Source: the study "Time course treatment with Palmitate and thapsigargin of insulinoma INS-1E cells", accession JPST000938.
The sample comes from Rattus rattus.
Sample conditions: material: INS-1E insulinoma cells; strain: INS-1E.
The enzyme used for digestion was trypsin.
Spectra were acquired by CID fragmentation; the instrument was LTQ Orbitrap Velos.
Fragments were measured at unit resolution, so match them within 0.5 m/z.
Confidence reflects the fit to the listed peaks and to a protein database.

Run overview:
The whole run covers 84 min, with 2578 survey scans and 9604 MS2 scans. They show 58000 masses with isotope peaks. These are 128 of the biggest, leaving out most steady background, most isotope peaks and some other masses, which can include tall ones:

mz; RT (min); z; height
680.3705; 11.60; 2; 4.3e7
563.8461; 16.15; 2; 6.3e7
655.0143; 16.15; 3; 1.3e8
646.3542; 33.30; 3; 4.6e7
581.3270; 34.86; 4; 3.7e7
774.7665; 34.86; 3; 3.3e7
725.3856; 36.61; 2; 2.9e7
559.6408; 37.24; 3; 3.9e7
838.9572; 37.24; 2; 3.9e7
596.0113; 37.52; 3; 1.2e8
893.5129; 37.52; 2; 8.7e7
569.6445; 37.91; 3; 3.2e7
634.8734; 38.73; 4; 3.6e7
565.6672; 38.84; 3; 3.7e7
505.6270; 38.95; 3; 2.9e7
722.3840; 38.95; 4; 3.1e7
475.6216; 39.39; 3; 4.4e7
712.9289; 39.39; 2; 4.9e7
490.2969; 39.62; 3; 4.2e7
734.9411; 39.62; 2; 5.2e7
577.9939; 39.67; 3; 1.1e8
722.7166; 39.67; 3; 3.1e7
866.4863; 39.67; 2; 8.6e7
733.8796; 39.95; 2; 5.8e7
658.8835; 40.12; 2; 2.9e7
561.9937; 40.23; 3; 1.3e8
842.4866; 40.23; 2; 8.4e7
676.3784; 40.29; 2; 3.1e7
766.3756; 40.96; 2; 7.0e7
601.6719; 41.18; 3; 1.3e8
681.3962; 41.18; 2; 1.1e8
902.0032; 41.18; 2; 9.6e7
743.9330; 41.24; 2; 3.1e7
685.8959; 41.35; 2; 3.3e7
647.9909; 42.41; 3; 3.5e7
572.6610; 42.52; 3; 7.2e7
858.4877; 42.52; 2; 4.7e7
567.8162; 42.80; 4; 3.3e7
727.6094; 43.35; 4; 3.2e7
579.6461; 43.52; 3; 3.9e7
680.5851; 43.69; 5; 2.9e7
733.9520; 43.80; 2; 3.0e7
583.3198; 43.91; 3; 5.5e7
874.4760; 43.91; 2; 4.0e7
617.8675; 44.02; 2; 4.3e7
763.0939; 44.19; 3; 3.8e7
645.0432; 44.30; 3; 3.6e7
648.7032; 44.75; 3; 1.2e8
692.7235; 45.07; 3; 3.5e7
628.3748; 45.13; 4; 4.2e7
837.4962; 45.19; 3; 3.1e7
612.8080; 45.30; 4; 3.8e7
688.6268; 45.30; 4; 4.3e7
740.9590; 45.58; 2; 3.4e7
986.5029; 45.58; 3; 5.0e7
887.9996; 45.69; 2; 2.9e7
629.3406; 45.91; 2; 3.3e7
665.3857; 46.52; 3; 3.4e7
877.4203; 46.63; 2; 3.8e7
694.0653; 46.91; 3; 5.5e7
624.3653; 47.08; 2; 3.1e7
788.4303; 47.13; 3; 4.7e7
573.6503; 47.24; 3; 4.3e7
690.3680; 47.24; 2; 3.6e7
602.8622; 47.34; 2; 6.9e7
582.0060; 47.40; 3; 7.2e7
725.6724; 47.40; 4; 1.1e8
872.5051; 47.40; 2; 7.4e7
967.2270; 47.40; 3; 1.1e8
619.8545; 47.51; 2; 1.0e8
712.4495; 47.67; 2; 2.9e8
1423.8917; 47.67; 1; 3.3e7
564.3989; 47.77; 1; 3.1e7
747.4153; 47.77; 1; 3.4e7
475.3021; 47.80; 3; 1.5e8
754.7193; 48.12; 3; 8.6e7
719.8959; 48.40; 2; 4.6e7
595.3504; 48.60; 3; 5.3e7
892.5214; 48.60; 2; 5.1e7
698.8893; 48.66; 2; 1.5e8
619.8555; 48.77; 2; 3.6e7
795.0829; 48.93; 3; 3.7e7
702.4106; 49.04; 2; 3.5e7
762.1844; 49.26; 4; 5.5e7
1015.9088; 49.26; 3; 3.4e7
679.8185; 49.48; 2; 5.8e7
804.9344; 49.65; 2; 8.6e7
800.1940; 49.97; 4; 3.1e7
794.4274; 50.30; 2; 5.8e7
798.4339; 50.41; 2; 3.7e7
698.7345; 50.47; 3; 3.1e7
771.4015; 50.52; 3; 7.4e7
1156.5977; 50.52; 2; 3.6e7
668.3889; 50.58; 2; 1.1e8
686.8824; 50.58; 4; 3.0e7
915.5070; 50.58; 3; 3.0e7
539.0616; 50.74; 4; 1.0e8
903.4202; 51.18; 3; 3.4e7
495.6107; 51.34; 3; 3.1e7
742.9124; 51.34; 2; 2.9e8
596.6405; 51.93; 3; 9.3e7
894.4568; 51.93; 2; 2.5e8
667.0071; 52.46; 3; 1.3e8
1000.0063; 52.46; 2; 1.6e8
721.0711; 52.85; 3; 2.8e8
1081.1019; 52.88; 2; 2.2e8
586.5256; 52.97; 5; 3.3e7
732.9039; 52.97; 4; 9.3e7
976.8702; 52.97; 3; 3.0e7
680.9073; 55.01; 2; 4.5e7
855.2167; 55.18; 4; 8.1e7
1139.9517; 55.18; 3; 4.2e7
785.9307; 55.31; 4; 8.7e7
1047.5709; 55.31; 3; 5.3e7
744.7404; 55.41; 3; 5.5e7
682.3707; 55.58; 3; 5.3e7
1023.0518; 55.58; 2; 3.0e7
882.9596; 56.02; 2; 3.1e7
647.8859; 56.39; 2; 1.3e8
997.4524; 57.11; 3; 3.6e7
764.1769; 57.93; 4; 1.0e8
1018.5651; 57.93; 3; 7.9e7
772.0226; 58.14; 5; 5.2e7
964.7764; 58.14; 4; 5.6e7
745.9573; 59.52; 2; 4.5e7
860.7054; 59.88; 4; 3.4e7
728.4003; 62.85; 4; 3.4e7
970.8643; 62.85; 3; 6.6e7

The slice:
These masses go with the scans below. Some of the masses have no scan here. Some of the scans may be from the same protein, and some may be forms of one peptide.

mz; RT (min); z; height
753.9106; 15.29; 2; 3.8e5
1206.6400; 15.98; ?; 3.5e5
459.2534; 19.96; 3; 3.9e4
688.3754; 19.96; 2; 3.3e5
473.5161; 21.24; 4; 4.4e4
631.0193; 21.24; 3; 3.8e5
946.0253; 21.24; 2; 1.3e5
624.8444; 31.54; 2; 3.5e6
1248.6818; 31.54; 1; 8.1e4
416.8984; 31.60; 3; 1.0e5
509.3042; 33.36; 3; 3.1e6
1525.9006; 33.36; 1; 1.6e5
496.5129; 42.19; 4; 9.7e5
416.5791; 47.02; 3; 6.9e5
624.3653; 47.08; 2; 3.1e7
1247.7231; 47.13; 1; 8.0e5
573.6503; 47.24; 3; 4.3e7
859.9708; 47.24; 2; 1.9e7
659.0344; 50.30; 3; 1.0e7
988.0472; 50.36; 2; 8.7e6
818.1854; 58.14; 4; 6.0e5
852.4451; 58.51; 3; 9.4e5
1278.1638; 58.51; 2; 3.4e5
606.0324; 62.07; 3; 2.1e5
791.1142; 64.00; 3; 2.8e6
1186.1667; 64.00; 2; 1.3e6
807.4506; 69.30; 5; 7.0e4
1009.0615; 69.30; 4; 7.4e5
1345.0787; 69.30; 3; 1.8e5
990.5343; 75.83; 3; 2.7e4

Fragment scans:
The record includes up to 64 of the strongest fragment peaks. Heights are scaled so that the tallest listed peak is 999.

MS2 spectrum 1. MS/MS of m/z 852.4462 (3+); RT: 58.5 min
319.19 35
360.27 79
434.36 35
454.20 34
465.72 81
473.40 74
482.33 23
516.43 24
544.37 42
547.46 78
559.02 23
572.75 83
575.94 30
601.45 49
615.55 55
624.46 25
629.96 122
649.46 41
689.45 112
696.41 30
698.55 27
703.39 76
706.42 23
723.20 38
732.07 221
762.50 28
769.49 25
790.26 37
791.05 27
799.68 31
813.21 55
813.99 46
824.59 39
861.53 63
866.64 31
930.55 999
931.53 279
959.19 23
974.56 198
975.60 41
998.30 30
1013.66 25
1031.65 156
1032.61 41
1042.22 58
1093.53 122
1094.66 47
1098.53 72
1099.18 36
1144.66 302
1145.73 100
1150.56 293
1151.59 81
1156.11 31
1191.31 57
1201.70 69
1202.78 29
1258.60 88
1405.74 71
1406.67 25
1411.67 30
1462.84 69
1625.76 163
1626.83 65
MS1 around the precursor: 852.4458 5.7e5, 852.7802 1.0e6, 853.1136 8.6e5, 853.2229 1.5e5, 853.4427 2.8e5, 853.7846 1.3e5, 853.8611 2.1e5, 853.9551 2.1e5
Peak identities: 974.56 -> y8 | 544.37 -> y9²⁺ +I | 1201.70 -> y10 +N | 601.45 -> y10²⁺ | 1258.60 -> y11 +G | 629.96 -> y11²⁺ | 1405.74 -> y12 +F | 703.39 -> y12²⁺ | 866.64 -> y15²⁺ +DPN | 824.59 -> b5 | 1150.56 -> b8 +DPN | 1191.31 -> b19²⁺ | 473.40 -> b2-H2O | 975.60 -> y8 isotope | 1151.59 -> b8 isotope | 1202.78 -> y10 isotope | 1406.67 -> y12 isotope
Proposed sequence: (itraq8)-SVFSVDPNFGNITLVEELDR
Assignment confidence: 90%

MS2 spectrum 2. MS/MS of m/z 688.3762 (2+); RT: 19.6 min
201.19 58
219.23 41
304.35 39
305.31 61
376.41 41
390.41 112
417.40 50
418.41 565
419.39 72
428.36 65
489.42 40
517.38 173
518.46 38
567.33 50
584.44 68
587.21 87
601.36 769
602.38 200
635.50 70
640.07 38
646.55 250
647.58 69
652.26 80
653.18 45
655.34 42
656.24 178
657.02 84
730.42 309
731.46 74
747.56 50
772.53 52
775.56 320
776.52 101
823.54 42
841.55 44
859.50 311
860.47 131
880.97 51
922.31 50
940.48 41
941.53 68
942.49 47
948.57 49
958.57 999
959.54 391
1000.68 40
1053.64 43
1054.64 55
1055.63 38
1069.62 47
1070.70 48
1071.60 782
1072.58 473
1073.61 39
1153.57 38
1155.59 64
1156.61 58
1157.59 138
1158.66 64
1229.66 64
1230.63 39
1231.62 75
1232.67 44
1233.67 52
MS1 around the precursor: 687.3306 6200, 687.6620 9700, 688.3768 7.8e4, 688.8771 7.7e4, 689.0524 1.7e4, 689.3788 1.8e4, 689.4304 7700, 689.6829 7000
Peak identities: 376.41 -> y3 +SNR | 601.36 -> y5 +PQ | 730.42 -> y6 +E | 859.50 -> y7 +E | 958.57 -> y8 +V | 418.41 -> b1 +(itraq8)-I | 517.38 -> b2 +V | 646.55 -> b3 +E | 775.56 -> b4 +E | 1000.68 -> b6 +PQ | 584.44 -> y5-NH3 | 841.55 -> y7-H2O | 940.48 -> y8-H2O | 941.53 -> y8-NH3 | 1069.62 -> b7-H2O | 1070.70 -> b7-NH3 | 390.41 -> a1 | 489.42 -> a2 | 747.56 -> a4 | 419.39 -> b1 isotope | 518.46 -> b2 isotope | 602.38 -> y5 isotope | 647.58 -> b3 isotope | 731.46 -> y6 isotope | 776.52 -> b4 isotope | 860.47 -> y7 isotope | 942.49 -> y8-NH3 isotope | 959.54 -> y8 isotope
Proposed sequence: (itraq8)-IVEEPQSNR
Assignment confidence: 99%

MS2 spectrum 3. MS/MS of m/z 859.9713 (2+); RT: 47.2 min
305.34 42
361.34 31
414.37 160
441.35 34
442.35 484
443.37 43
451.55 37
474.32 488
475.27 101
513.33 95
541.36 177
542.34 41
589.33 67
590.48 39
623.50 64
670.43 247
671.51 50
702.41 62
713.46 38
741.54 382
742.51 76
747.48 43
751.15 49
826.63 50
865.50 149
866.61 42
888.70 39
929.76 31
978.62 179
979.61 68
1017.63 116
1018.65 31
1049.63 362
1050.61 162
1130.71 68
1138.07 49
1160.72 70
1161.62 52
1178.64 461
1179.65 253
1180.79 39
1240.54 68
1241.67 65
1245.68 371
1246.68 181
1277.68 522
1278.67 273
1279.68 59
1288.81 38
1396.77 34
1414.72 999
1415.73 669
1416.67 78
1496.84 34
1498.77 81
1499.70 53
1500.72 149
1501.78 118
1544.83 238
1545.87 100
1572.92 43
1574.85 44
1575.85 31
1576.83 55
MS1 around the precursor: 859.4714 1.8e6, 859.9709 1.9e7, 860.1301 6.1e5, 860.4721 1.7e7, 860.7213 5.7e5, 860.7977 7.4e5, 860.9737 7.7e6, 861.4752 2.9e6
Peak identities: 361.34 -> y3 +ADR | 474.32 -> y4 +I | 589.33 -> y5 +D | 702.41 -> y6 +I | 865.50 -> y7 +Y | 978.62 -> y8 +I | 1049.63 -> y9 +A | 1178.64 -> y10 +E | 1277.68 -> y11 +V | 442.35 -> b1 +(itraq8)-H | 541.36 -> b2 +V | 670.43 -> b3 +E | 741.54 -> b4 +A | 1017.63 -> b6 +IY | 1130.71 -> b7 +I | 1245.68 -> b8 +D | 1544.83 -> b11 +IAD | 1160.72 -> y10-H2O | 414.37 -> a1 | 513.33 -> a2 | 713.46 -> a4 | 826.63 -> a5 | 443.37 -> b1 isotope | 475.27 -> y4 isotope | 542.34 -> b2 isotope | 671.51 -> b3 isotope | 742.51 -> b4 isotope | 866.61 -> y7 isotope | 979.61 -> y8 isotope | 1018.65 -> b6 isotope | 1050.61 -> y9 isotope | 1179.65 -> y10 isotope | 1246.68 -> b8 isotope | 1278.67 -> y11 isotope | 1545.87 -> b11 isotope
Proposed sequence: (itraq8)-HVEAIYIDIADR
Assignment confidence: 99%

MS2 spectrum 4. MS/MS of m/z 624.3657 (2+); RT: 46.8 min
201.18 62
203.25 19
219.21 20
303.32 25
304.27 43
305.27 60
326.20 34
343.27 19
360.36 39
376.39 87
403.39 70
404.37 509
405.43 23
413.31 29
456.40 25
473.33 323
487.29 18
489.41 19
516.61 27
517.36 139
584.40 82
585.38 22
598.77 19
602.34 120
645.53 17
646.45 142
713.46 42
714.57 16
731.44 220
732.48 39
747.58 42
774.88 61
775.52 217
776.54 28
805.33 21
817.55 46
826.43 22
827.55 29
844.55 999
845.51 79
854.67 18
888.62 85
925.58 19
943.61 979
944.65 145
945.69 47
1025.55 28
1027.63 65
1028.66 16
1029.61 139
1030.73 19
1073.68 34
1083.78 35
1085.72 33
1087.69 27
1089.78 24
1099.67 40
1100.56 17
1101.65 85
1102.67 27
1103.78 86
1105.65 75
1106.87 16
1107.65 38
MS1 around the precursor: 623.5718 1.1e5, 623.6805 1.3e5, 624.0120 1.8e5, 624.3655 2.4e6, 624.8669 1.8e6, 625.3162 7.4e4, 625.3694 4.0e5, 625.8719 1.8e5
Peak identities: 303.32 -> y2 +QR | 360.36 -> y3 +G | 473.33 -> y4 +L | 602.34 -> y5 +E | 731.44 -> y6 +E | 844.55 -> y7 +L | 404.37 -> b1 +(itraq8)-V | 517.36 -> b2 +L | 646.45 -> b3 +E | 775.52 -> b4 +E | 888.62 -> b5 +L | 1073.68 -> b7 +GQ | 456.40 -> y4-NH3 | 584.40 -> y5-H2O | 713.46 -> y6-H2O | 826.43 -> y7-H2O | 827.55 -> y7-NH3 | 376.39 -> a1 | 489.41 -> a2 | 747.58 -> a4 | 405.43 -> b1 isotope | 714.57 -> y6-H2O isotope | 732.48 -> y6 isotope | 776.54 -> b4 isotope | 845.51 -> y7 isotope
Proposed sequence: (itraq8)-VLEELGQR
Assignment confidence: 99%

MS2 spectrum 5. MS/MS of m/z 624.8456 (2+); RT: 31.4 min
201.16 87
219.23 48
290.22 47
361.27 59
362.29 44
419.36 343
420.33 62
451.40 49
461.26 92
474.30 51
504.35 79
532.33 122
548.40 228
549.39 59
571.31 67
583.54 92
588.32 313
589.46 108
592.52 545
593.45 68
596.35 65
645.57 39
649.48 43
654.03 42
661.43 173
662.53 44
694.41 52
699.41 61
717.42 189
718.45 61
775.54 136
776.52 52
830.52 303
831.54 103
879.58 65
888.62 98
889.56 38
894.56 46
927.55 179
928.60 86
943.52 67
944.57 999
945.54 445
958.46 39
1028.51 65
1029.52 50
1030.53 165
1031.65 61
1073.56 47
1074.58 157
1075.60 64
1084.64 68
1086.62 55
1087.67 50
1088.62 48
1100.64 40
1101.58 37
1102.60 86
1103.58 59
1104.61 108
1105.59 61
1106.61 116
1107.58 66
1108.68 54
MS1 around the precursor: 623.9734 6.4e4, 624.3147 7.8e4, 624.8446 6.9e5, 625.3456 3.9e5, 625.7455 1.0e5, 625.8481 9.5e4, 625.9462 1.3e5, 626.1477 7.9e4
Peak identities: 361.27 -> y3 +GER | 474.30 -> y4 +L | 588.32 -> y5 +N | 717.42 -> y6 +E | 830.52 -> y7 +L | 419.36 -> b1 +(itraq8)-N | 532.33 -> b2 +L | 661.43 -> b3 +E | 775.54 -> b4 +N | 888.62 -> b5 +L | 1074.58 -> b7 +GE | 571.31 -> y5-NH3 | 699.41 -> y6-H2O | 927.55 -> b6-H2O | 504.35 -> a2 | 420.33 -> b1 isotope | 589.46 -> y5 isotope | 662.53 -> b3 isotope | 718.45 -> y6 isotope | 776.52 -> b4 isotope | 831.54 -> y7 isotope | 889.56 -> b5 isotope | 1075.60 -> b7 isotope
Proposed sequence: (itraq8)-NLENLGER
Assignment confidence: 99%

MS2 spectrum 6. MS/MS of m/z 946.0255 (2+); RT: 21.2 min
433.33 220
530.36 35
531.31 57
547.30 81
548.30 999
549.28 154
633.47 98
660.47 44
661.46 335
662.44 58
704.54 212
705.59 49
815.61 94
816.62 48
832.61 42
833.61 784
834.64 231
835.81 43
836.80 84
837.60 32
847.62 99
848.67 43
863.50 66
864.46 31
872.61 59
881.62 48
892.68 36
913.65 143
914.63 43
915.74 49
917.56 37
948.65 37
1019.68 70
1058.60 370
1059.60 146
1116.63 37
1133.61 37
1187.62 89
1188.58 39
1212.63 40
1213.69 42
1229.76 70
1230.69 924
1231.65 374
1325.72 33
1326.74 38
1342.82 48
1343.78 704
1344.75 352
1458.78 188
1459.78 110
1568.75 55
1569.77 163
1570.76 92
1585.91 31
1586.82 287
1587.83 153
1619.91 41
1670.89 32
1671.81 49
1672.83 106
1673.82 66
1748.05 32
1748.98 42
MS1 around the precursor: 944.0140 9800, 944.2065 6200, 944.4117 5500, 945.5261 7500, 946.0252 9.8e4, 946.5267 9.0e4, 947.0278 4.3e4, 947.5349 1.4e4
Peak identities: 704.54 -> y3 +K(itraq8)PR | 833.61 -> y4 +E | 948.65 -> y5 +D | 1019.68 -> y6 +A | 1133.61 -> y7 +N | 1230.69 -> y8 +P | 1343.78 -> y9 +L | 1458.78 -> y10 +D | 433.33 -> b1 +(itraq8)-Q | 548.30 -> b2 +D | 661.46 -> b3 +L | 872.61 -> b5 +PN | 1058.60 -> b7 +AD | 1187.62 -> b8 +E | 1619.91 -> b9 +K(itraq8) | 815.61 -> y4-H2O | 1116.63 -> y7-NH3 | 1212.63 -> y8-H2O | 1213.69 -> y8-NH3 | 1325.72 -> y9-H2O | 1326.74 -> y9-NH3 | 530.36 -> b2-H2O | 531.31 -> b2-NH3 | 633.47 -> a3 | 549.28 -> b2 isotope | 662.44 -> b3 isotope | 705.59 -> y3 isotope | 834.64 -> y4 isotope | 1059.60 -> b7 isotope | 1188.58 -> b8 isotope | 1231.65 -> y8 isotope | 1344.75 -> y9 isotope | 1459.78 -> y10 isotope
Proposed sequence: (itraq8)-QDLPNADEK(itraq8)PR
Assignment confidence: 99%

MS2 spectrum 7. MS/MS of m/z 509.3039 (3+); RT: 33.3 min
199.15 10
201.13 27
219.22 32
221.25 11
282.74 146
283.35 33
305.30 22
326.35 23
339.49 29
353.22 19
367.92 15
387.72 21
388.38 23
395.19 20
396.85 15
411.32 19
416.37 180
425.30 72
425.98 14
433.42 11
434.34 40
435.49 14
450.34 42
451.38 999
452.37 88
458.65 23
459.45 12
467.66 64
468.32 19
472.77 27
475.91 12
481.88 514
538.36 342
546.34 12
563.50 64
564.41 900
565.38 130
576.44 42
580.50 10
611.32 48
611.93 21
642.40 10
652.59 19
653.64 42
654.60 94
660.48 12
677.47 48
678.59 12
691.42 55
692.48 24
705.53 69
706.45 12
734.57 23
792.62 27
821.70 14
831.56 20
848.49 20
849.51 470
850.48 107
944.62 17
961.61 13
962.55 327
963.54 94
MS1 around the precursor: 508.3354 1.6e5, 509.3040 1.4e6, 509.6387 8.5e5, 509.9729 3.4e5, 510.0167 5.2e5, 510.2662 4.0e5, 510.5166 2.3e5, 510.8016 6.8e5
Peak identities: 451.38 -> y1 +K(itraq8) | 564.41 -> y2 +I | 282.74 -> y2²⁺ | 677.47 -> y3 +I | 339.49 -> y3²⁺ | 734.57 -> y4 +G | 576.44 -> b3 +(itraq8)-EAA | 705.53 -> b4 +E | 792.62 -> b5 +S | 849.51 -> b6 +G | 425.30 -> b6²⁺ | 962.55 -> b7 +I | 481.88 -> b7²⁺ | 538.36 -> b8²⁺ +I | 387.72 -> b5-H2O²⁺ | 831.56 -> b6-H2O | 416.37 -> b6-H2O²⁺ | 452.37 -> y1 isotope | 565.38 -> y2 isotope | 678.59 -> y3 isotope | 706.45 -> b4 isotope | 850.48 -> b6 isotope | 963.54 -> b7 isotope
Proposed sequence: (itraq8)-EAAESGIIK(itraq8)
Assignment confidence: 99%

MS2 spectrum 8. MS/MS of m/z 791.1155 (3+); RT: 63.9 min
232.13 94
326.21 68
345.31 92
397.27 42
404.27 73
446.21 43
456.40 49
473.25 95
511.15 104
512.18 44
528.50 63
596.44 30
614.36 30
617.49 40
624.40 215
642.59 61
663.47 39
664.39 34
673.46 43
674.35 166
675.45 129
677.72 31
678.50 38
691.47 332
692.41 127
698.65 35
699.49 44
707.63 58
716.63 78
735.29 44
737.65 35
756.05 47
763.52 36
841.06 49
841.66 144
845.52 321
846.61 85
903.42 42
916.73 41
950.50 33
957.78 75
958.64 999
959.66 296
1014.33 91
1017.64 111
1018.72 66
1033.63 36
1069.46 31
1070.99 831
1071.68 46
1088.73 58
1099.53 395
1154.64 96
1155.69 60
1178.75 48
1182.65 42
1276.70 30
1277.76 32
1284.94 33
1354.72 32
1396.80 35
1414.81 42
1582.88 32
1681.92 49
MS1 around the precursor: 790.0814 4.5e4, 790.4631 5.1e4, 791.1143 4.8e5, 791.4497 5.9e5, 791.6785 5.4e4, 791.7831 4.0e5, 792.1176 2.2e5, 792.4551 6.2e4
Peak identities: 232.13 -> y2 +GR | 345.31 -> y3 +L | 473.25 -> y4 +Q | 691.47 -> y5 +W(diox) | 903.42 -> y7 +LV | 1017.64 -> y8 +N | 1088.73 -> y9 +A | 707.63 -> y12²⁺ +PVE | 404.27 -> b1 +(itraq8)-V | 617.49 -> b3 +VN | 716.63 -> b4 +V | 845.52 -> b5 +E | 958.64 -> b6 +L | 1154.64 -> b8 +PV | 642.59 -> b9²⁺ +E | 1354.72 -> b10 +A | 841.06 -> b13²⁺ +NLV | 1014.33 -> b15²⁺ +W(diox)Q | 1070.99 -> b16²⁺ +L | 1099.53 -> b17²⁺ +G | 673.46 -> y5-H2O | 674.35 -> y5-NH3 | 1396.80 -> y12-NH3 | 699.49 -> b4-NH3 | 692.41 -> y5 isotope | 846.61 -> b5 isotope | 959.66 -> b6 isotope | 1018.72 -> y8 isotope | 1155.69 -> b8 isotope
Proposed sequence: (itraq8)-VVNVELPVEANLVW(diox)QLGR
Assignment confidence: 90%

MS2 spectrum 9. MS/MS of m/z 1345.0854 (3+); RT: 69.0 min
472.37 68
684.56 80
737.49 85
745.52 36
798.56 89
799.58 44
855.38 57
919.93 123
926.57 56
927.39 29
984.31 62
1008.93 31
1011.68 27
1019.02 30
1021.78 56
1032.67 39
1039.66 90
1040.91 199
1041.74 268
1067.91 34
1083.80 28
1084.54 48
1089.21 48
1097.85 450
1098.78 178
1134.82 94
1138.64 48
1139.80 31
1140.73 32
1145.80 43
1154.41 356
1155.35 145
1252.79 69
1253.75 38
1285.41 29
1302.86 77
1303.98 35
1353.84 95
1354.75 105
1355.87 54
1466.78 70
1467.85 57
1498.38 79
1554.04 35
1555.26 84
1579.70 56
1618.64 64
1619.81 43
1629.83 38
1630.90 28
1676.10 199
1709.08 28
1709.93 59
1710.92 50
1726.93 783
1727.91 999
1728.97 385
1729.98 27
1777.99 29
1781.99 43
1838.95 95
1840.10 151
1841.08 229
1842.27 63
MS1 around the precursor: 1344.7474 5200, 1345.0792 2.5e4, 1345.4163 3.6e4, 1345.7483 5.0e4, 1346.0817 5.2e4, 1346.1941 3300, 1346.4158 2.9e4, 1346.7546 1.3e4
Peak identities: 472.37 -> y4 | 684.56 -> y6 +PD | 798.56 -> y7 +N | 926.57 -> y8 +Q | 1039.66 -> y9 +L | 1138.64 -> y10 +V | 1252.79 -> y11 +N | 1353.84 -> y12 +T | 1466.78 -> y13 +I | 1629.83 -> y14 +Y | 1726.93 -> y15 +P | 1840.10 -> y16 +I | 737.49 -> b1 +(itraq8)-K(itraq8) | 1021.78 -> b4 +GQV | 1134.82 -> b5 +L | 1709.08 -> b10 | 919.93 -> b11²⁺ +E | 984.31 -> b12²⁺ +E | 1040.91 -> b13²⁺ +N | 1097.85 -> b14²⁺ +I | 1154.41 -> b15²⁺ +I | 1618.64 -> b23²⁺ | 1302.86 -> b7-H2O | 799.58 -> y7 isotope | 927.39 -> y8 isotope | 1139.80 -> y10 isotope | 1253.75 -> y11 isotope | 1303.98 -> b7-H2O isotope | 1467.85 -> y13 isotope | 1630.90 -> y14 isotope | 1727.91 -> y15 isotope
Proposed sequence: (itraq8)-K(itraq8)GQVLSVC(cam)VEEENIIPYITNVLQNPDLALR
Assignment confidence: 90%

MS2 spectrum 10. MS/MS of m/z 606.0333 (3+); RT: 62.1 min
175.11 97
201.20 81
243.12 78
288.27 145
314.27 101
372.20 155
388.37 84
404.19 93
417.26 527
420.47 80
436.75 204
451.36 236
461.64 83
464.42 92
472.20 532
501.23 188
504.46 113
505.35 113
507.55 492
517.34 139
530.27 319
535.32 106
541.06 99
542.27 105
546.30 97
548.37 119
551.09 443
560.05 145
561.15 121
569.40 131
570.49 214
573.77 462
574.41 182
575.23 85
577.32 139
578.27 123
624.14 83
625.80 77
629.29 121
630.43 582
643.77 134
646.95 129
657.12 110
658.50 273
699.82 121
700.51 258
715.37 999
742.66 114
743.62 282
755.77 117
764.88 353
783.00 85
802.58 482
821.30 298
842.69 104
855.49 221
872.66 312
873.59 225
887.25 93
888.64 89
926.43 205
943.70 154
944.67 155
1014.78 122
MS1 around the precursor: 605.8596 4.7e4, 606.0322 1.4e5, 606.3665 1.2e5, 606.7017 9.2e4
Peak identities: 175.11 -> y1 +R | 288.27 -> y2 +L | 417.26 -> y3 +E | 530.27 -> y4 +I | 658.50 -> y5 +Q | 715.37 -> y6 +G | 802.58 -> y7 +S | 944.67 -> y9 +AA | 404.19 -> b1 +(itraq8)-V | 517.34 -> b2 +L | 630.43 -> b3 +I | 743.62 -> b4 +L | 872.66 -> b5 +E | 943.70 -> b6 +A | 1014.78 -> b7 +A | 700.51 -> b11²⁺ | 764.88 -> b12²⁺ +E
Proposed sequence: (itraq8)-VLILEAASGQIELR
Assignment confidence: 99%

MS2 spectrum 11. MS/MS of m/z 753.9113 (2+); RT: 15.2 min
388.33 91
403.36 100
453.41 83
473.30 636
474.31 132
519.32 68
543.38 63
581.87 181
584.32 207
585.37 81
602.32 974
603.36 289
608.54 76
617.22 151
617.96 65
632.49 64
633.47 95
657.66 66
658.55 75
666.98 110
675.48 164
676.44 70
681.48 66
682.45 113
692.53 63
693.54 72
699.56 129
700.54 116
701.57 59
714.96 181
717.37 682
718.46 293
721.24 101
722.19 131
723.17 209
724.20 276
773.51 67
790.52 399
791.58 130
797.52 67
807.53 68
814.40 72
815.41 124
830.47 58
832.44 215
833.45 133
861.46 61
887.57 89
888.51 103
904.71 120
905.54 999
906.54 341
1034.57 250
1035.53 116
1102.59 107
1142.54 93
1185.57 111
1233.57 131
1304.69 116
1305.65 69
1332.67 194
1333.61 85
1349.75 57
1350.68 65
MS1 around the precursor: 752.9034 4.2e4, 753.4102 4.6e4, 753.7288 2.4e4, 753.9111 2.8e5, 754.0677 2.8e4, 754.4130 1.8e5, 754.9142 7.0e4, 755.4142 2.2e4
Peak identities: 473.30 -> y5 | 602.32 -> y6 +E | 717.37 -> y7 +D | 832.44 -> y8 +D | 519.32 -> b2 +(itraq8)-TL | 675.48 -> b3 +R | 790.52 -> b4 +D | 905.54 -> b5 +D | 453.41 -> b5²⁺ | 1034.57 -> b6 +E | 581.87 -> b8²⁺ +AG | 1233.57 -> b9 +A | 1332.67 -> b10 +V | 666.98 -> b10²⁺ | 584.32 -> y6-H2O | 814.40 -> y8-H2O | 815.41 -> y8-NH3 | 658.55 -> b3-NH3 | 773.51 -> b4-NH3 | 887.57 -> b5-H2O | 888.51 -> b5-NH3 | 1304.69 -> a10 | 474.31 -> y5 isotope | 603.36 -> y6 isotope | 676.44 -> b3 isotope | 718.46 -> y7 isotope | 791.58 -> b4 isotope | 833.45 -> y8 isotope | 906.54 -> b5 isotope | 1035.53 -> b6 isotope | 1333.61 -> b10 isotope
Proposed sequence: (itraq8)-TLRDDEAGAVR
Assignment confidence: 99%

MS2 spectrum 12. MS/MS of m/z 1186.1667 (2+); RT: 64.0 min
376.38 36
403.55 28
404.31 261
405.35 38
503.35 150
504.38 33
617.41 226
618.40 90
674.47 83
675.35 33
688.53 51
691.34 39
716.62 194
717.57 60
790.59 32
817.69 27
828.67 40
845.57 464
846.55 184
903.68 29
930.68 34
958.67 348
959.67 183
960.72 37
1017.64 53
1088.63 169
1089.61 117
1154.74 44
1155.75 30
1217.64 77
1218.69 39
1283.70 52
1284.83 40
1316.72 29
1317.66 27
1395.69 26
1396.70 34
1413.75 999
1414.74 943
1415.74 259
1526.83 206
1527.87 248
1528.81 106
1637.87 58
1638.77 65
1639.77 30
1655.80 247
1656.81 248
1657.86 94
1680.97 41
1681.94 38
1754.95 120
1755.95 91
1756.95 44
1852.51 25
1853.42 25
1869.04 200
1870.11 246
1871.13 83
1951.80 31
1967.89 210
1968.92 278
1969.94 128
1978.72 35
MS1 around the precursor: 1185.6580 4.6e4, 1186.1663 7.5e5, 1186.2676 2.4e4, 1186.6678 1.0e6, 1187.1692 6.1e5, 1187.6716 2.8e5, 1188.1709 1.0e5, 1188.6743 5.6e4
The same neutral mass as scan 8, at another charge and at about the same time. The peaks in common include that scan's b4, b5, b6, b8, y5, y7, y8 and y9.
Peak identities: 691.34 -> y5 | 790.59 -> y6 +V | 903.68 -> y7 +L | 1017.64 -> y8 +N | 1088.63 -> y9 +A | 1217.64 -> y10 +E | 1316.72 -> y11 +V | 1413.75 -> y12 +P | 1526.83 -> y13 +L | 1655.80 -> y14 +E | 1754.95 -> y15 +V | 1869.04 -> y16 +N | 1967.89 -> y17 +V | 404.31 -> b1 +(itraq8)-V | 503.35 -> b2 +V | 617.41 -> b3 +N | 716.62 -> b4 +V | 845.57 -> b5 +E | 958.67 -> b6 +L | 1154.74 -> b8 +PV | 1283.70 -> b9 +E | 1680.97 -> b13 | 1395.69 -> y12-H2O | 1396.70 -> y12-NH3 | 1637.87 -> y14-H2O | 1638.77 -> y14-NH3 | 376.38 -> a1 | 688.53 -> a4 | 930.68 -> a6 | 405.35 -> b1 isotope | 504.38 -> b2 isotope | 618.40 -> b3 isotope | 717.57 -> b4 isotope | 846.55 -> b5 isotope | 959.67 -> b6 isotope | 1089.61 -> y9 isotope | 1155.75 -> b8 isotope | 1218.69 -> y10 isotope | 1284.83 -> b9 isotope | 1317.66 -> y11 isotope | 1414.74 -> y12 isotope | 1639.77 -> y14-NH3 isotope | 1656.81 -> y14 isotope | 1681.94 -> b13 isotope | 1755.95 -> y15 isotope | 1870.11 -> y16 isotope | 1968.92 -> y17 isotope
Proposed sequence: (itraq8)-VVNVELPVEANLVW(diox)QLGR
Assignment confidence: 85%

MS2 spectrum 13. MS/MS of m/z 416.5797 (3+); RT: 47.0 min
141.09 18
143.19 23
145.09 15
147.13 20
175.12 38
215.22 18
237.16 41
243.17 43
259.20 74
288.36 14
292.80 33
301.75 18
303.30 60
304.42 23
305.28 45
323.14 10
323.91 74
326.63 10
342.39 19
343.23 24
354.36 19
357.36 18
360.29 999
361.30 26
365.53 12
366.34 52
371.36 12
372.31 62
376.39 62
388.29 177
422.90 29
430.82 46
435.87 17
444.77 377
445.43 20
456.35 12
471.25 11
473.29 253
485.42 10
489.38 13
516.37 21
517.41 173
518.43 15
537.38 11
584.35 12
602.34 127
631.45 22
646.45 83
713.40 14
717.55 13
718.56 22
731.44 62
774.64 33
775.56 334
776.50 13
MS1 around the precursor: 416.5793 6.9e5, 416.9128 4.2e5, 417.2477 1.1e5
Same neutral mass as scan 4, in a different charge state and at about the same time. The peaks in common include scan 4's b2, b3, b4, y2, y3, y4, y5 and y6.
Peak identities: 175.12 -> y1 +R | 303.30 -> y2 +Q | 360.29 -> y3 +G | 473.29 -> y4 +L | 237.16 -> y4²⁺ | 602.34 -> y5 +E | 731.44 -> y6 +E | 366.34 -> y6²⁺ | 422.90 -> y7²⁺ +L | 517.41 -> b2 +(itraq8)-VL | 646.45 -> b3 +E | 775.56 -> b4 +E | 388.29 -> b4²⁺ | 444.77 -> b5²⁺ +L | 343.23 -> y3-NH3 | 376.39 -> a1 | 361.30 -> y3 isotope | 518.43 -> b2 isotope | 776.50 -> b4 isotope
Proposed sequence: (itraq8)-VLEELGQR
Assignment confidence: 99%

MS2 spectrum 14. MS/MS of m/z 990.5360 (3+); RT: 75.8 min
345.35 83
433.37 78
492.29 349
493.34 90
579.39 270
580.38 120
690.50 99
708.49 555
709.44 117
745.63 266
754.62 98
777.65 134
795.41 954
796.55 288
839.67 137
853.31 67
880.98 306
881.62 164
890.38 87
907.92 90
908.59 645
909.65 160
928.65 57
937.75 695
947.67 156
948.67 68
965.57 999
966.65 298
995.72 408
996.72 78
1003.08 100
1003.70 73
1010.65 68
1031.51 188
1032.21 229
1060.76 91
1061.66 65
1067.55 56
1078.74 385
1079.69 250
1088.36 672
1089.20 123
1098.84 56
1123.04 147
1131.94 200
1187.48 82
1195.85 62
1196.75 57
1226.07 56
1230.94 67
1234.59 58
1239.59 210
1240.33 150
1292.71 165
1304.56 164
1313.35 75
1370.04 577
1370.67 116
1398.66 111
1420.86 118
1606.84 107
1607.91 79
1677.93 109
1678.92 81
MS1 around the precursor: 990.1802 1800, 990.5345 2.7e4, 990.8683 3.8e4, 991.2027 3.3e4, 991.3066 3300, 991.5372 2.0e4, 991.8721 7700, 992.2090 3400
Peak identities: 345.35 -> y3 +IGR | 492.29 -> y4 +F | 579.39 -> y5 +S | 708.49 -> y6 +E | 965.57 -> y9 +GIS | 1078.74 -> y10 +L | 1195.85 -> y23²⁺ | 433.37 -> b1 +(itraq8)-Q | 995.72 -> b6 | 1420.86 -> b10 | 754.62 -> b11²⁺ +S | 1606.84 -> b12 +V | 1003.08 -> b16²⁺ | 1131.94 -> b19²⁺ +GIS | 1239.59 -> b21²⁺ +ES | 1313.35 -> b22²⁺ +F | 1370.04 -> b23²⁺ +I | 1398.66 -> b24²⁺ +G | 690.50 -> y6-H2O | 947.67 -> y9-H2O | 1060.76 -> y10-H2O | 880.98 -> b14-H2O²⁺ | 937.75 -> b15-H2O²⁺ | 1230.94 -> b21-H2O²⁺ | 795.41 -> y7 or b4 | 839.67 -> y16²⁺ or b13²⁺ | 908.59 -> y8 or b5 | 1031.51 -> y20²⁺ or b17²⁺ | 1088.36 -> y21²⁺ or b18²⁺ | 1292.71 -> b9 or y12 | 1677.93 -> y16 or b13 | 493.34 -> y4 isotope | 709.44 -> y6 isotope | 948.67 -> y9-H2O isotope | 966.65 -> y9 isotope | 996.72 -> b6 isotope | 1079.69 -> y10 isotope | 1607.91 -> b12 isotope
Proposed sequence: (itraq8)-QFSQLSPAEQSVATLLGISESFIGR
Assignment confidence: 99%

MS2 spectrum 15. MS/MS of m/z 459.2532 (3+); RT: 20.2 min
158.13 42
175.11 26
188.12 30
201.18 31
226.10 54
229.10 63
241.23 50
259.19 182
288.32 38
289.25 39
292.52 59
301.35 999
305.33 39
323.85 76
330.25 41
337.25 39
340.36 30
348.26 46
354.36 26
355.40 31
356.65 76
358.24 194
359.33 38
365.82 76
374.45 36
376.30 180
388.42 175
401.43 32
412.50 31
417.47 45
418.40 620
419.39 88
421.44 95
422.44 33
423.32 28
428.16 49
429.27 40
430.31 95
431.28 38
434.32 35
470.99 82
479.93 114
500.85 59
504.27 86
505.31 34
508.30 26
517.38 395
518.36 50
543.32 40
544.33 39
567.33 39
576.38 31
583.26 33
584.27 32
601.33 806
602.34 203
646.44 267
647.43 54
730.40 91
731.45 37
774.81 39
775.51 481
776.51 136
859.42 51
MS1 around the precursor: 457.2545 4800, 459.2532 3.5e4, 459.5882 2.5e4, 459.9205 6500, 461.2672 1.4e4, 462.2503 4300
Same neutral mass as scan 2, in a different charge state. Shared peaks include scan 2's b1, b2, b3, b4, y3, y6 and y7.
Peak identities: 175.11 -> y1 +R | 289.25 -> y2 +N | 376.30 -> y3 +S | 504.27 -> y4 +Q | 301.35 -> y5²⁺ +P | 730.40 -> y6 +E | 365.82 -> y6²⁺ | 859.42 -> y7 +E | 430.31 -> y7²⁺ | 479.93 -> y8²⁺ +V | 418.40 -> b1 +(itraq8)-I | 517.38 -> b2 +V | 259.19 -> b2²⁺ | 646.44 -> b3 +E | 775.51 -> b4 +E | 388.42 -> b4²⁺ | 500.85 -> b6²⁺ +PQ | 158.13 -> y1-NH3 | 358.24 -> y3-H2O | 421.44 -> y7-H2O²⁺ | 470.99 -> y8-H2O²⁺ | 601.33 -> y5 or b8²⁺ | 359.33 -> y3-H2O isotope | 419.39 -> b1 isotope | 505.31 -> y4 isotope | 518.36 -> b2 isotope | 647.43 -> b3 isotope | 731.45 -> y6 isotope | 776.51 -> b4 isotope
Proposed sequence: (itraq8)-IVEEPQSNR
Assignment confidence: 99%

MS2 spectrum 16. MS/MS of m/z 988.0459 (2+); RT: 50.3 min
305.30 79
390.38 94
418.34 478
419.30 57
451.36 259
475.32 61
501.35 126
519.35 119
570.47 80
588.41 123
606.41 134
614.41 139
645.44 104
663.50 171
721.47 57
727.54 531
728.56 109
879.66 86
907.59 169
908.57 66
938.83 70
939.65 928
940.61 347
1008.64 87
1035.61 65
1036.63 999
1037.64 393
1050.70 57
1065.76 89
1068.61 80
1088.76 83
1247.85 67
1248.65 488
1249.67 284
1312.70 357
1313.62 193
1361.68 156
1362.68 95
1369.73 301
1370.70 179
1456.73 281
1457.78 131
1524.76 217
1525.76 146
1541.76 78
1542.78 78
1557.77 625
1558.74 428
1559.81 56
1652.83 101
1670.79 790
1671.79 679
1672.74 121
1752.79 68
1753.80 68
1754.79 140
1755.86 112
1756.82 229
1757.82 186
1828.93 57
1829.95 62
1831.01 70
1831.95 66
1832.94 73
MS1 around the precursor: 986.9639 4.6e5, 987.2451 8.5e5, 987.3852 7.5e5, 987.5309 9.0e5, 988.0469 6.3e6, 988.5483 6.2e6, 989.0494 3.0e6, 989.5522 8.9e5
Peak identities: 451.36 -> y1 +K(itraq8) | 614.41 -> y2 +Y | 727.54 -> y3 +L | 939.65 -> y5 +PD | 1068.61 -> y6 +E | 1312.70 -> y8 +PF | 1369.73 -> y9 +G | 1456.73 -> y10 +S | 1557.77 -> y11 +T | 418.34 -> b1 +(itraq8)-I | 519.35 -> b2 +T | 606.41 -> b3 +S | 663.50 -> b4 +G | 907.59 -> b6 +PF | 1036.63 -> b7 +E | 1248.65 -> b9 +PD | 1361.68 -> b10 +L | 1524.76 -> b11 +Y | 1050.70 -> y6-H2O | 501.35 -> b2-H2O | 588.41 -> b3-H2O | 645.44 -> b4-H2O | 390.38 -> a1 | 1008.64 -> a7 | 419.30 -> b1 isotope | 728.56 -> y3 isotope | 908.57 -> b6 isotope | 940.61 -> y5 isotope | 1037.64 -> b7 isotope | 1249.67 -> b9 isotope | 1313.62 -> y8 isotope | 1362.68 -> b10 isotope | 1370.70 -> y9 isotope | 1457.78 -> y10 isotope | 1525.76 -> b11 isotope | 1558.74 -> y11 isotope
Proposed sequence: (itraq8)-ITSGPFEPDLYK(itraq8)
Assignment confidence: 99%

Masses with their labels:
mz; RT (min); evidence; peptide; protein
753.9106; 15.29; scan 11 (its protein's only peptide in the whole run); (itraq8)-TLRDDEAGAVR; Tapbpl (rests on one peptide)
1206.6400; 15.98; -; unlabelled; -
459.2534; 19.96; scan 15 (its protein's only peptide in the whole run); (itraq8)-IVEEPQSNR; Oxsr1 (rests on one peptide)
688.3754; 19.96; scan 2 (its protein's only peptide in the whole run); (itraq8)-IVEEPQSNR; Oxsr1 (rests on one peptide)
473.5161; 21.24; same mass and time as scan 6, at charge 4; (itraq8)-QDLPNADEK(itraq8)PR; Hsph1
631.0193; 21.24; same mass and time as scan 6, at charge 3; (itraq8)-QDLPNADEK(itraq8)PR; Hsph1
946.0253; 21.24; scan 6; (itraq8)-QDLPNADEK(itraq8)PR; Hsph1
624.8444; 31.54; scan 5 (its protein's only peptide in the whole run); (itraq8)-NLENLGER; Mrps6 (rests on one peptide)
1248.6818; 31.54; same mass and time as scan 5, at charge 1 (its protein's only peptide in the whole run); (itraq8)-NLENLGER; Mrps6 (rests on one peptide)
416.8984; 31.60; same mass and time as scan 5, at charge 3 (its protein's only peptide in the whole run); (itraq8)-NLENLGER; Mrps6 (rests on one peptide)
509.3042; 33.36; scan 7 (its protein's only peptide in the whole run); (itraq8)-EAAESGIIK(itraq8); Mon2 (rests on one peptide)
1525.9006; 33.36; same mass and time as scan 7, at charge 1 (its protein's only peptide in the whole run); (itraq8)-EAAESGIIK(itraq8); Mon2 (rests on one peptide)
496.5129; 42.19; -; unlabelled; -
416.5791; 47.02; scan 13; (itraq8)-VLEELGQR; Hsph1
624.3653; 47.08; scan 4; (itraq8)-VLEELGQR; Hsph1
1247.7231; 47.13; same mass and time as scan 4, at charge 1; (itraq8)-VLEELGQR; Hsph1
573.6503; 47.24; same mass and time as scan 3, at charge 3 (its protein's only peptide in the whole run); (itraq8)-HVEAIYIDIADR; Pitpna (rests on one peptide)
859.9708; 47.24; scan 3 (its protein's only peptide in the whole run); (itraq8)-HVEAIYIDIADR; Pitpna (rests on one peptide)
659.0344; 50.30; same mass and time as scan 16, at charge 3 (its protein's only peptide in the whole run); (itraq8)-ITSGPFEPDLYK(itraq8); Pa2g4 (rests on one peptide)
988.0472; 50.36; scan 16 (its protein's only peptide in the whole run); (itraq8)-ITSGPFEPDLYK(itraq8); Pa2g4 (rests on one peptide)
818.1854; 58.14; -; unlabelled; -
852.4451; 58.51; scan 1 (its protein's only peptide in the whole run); (itraq8)-SVFSVDPNFGNITLVEELDR; Cdhr1 (rests on one peptide)
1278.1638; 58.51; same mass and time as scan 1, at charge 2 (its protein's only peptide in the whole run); (itraq8)-SVFSVDPNFGNITLVEELDR; Cdhr1 (rests on one peptide)
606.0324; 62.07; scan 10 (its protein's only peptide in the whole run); (itraq8)-VLILEAASGQIELR; Endog (rests on one peptide)
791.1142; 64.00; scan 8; (itraq8)-VVNVELPVEANLVW(diox)QLGR; Hsph1
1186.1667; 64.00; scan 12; (itraq8)-VVNVELPVEANLVW(diox)QLGR; Hsph1
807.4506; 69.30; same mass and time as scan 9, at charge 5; (itraq8)-K(itraq8)GQVLSVC(cam)VEEENIIPYITNVLQNPDLALR; Cltc
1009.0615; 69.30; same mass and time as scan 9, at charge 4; (itraq8)-K(itraq8)GQVLSVC(cam)VEEENIIPYITNVLQNPDLALR; Cltc
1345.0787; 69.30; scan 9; (itraq8)-K(itraq8)GQVLSVC(cam)VEEENIIPYITNVLQNPDLALR; Cltc
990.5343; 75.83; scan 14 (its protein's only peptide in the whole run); (itraq8)-QFSQLSPAEQSVATLLGISESFIGR; Helq (rests on one peptide)

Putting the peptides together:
- Scans 4, 6, 8, 12 and 13: 3 peptides of Heat shock protein 105 kDa (Hsph1, Q66HA8, Rattus norvegicus). These scans cover residues 186-196, 592-609 and 716-723 of its 858 residues.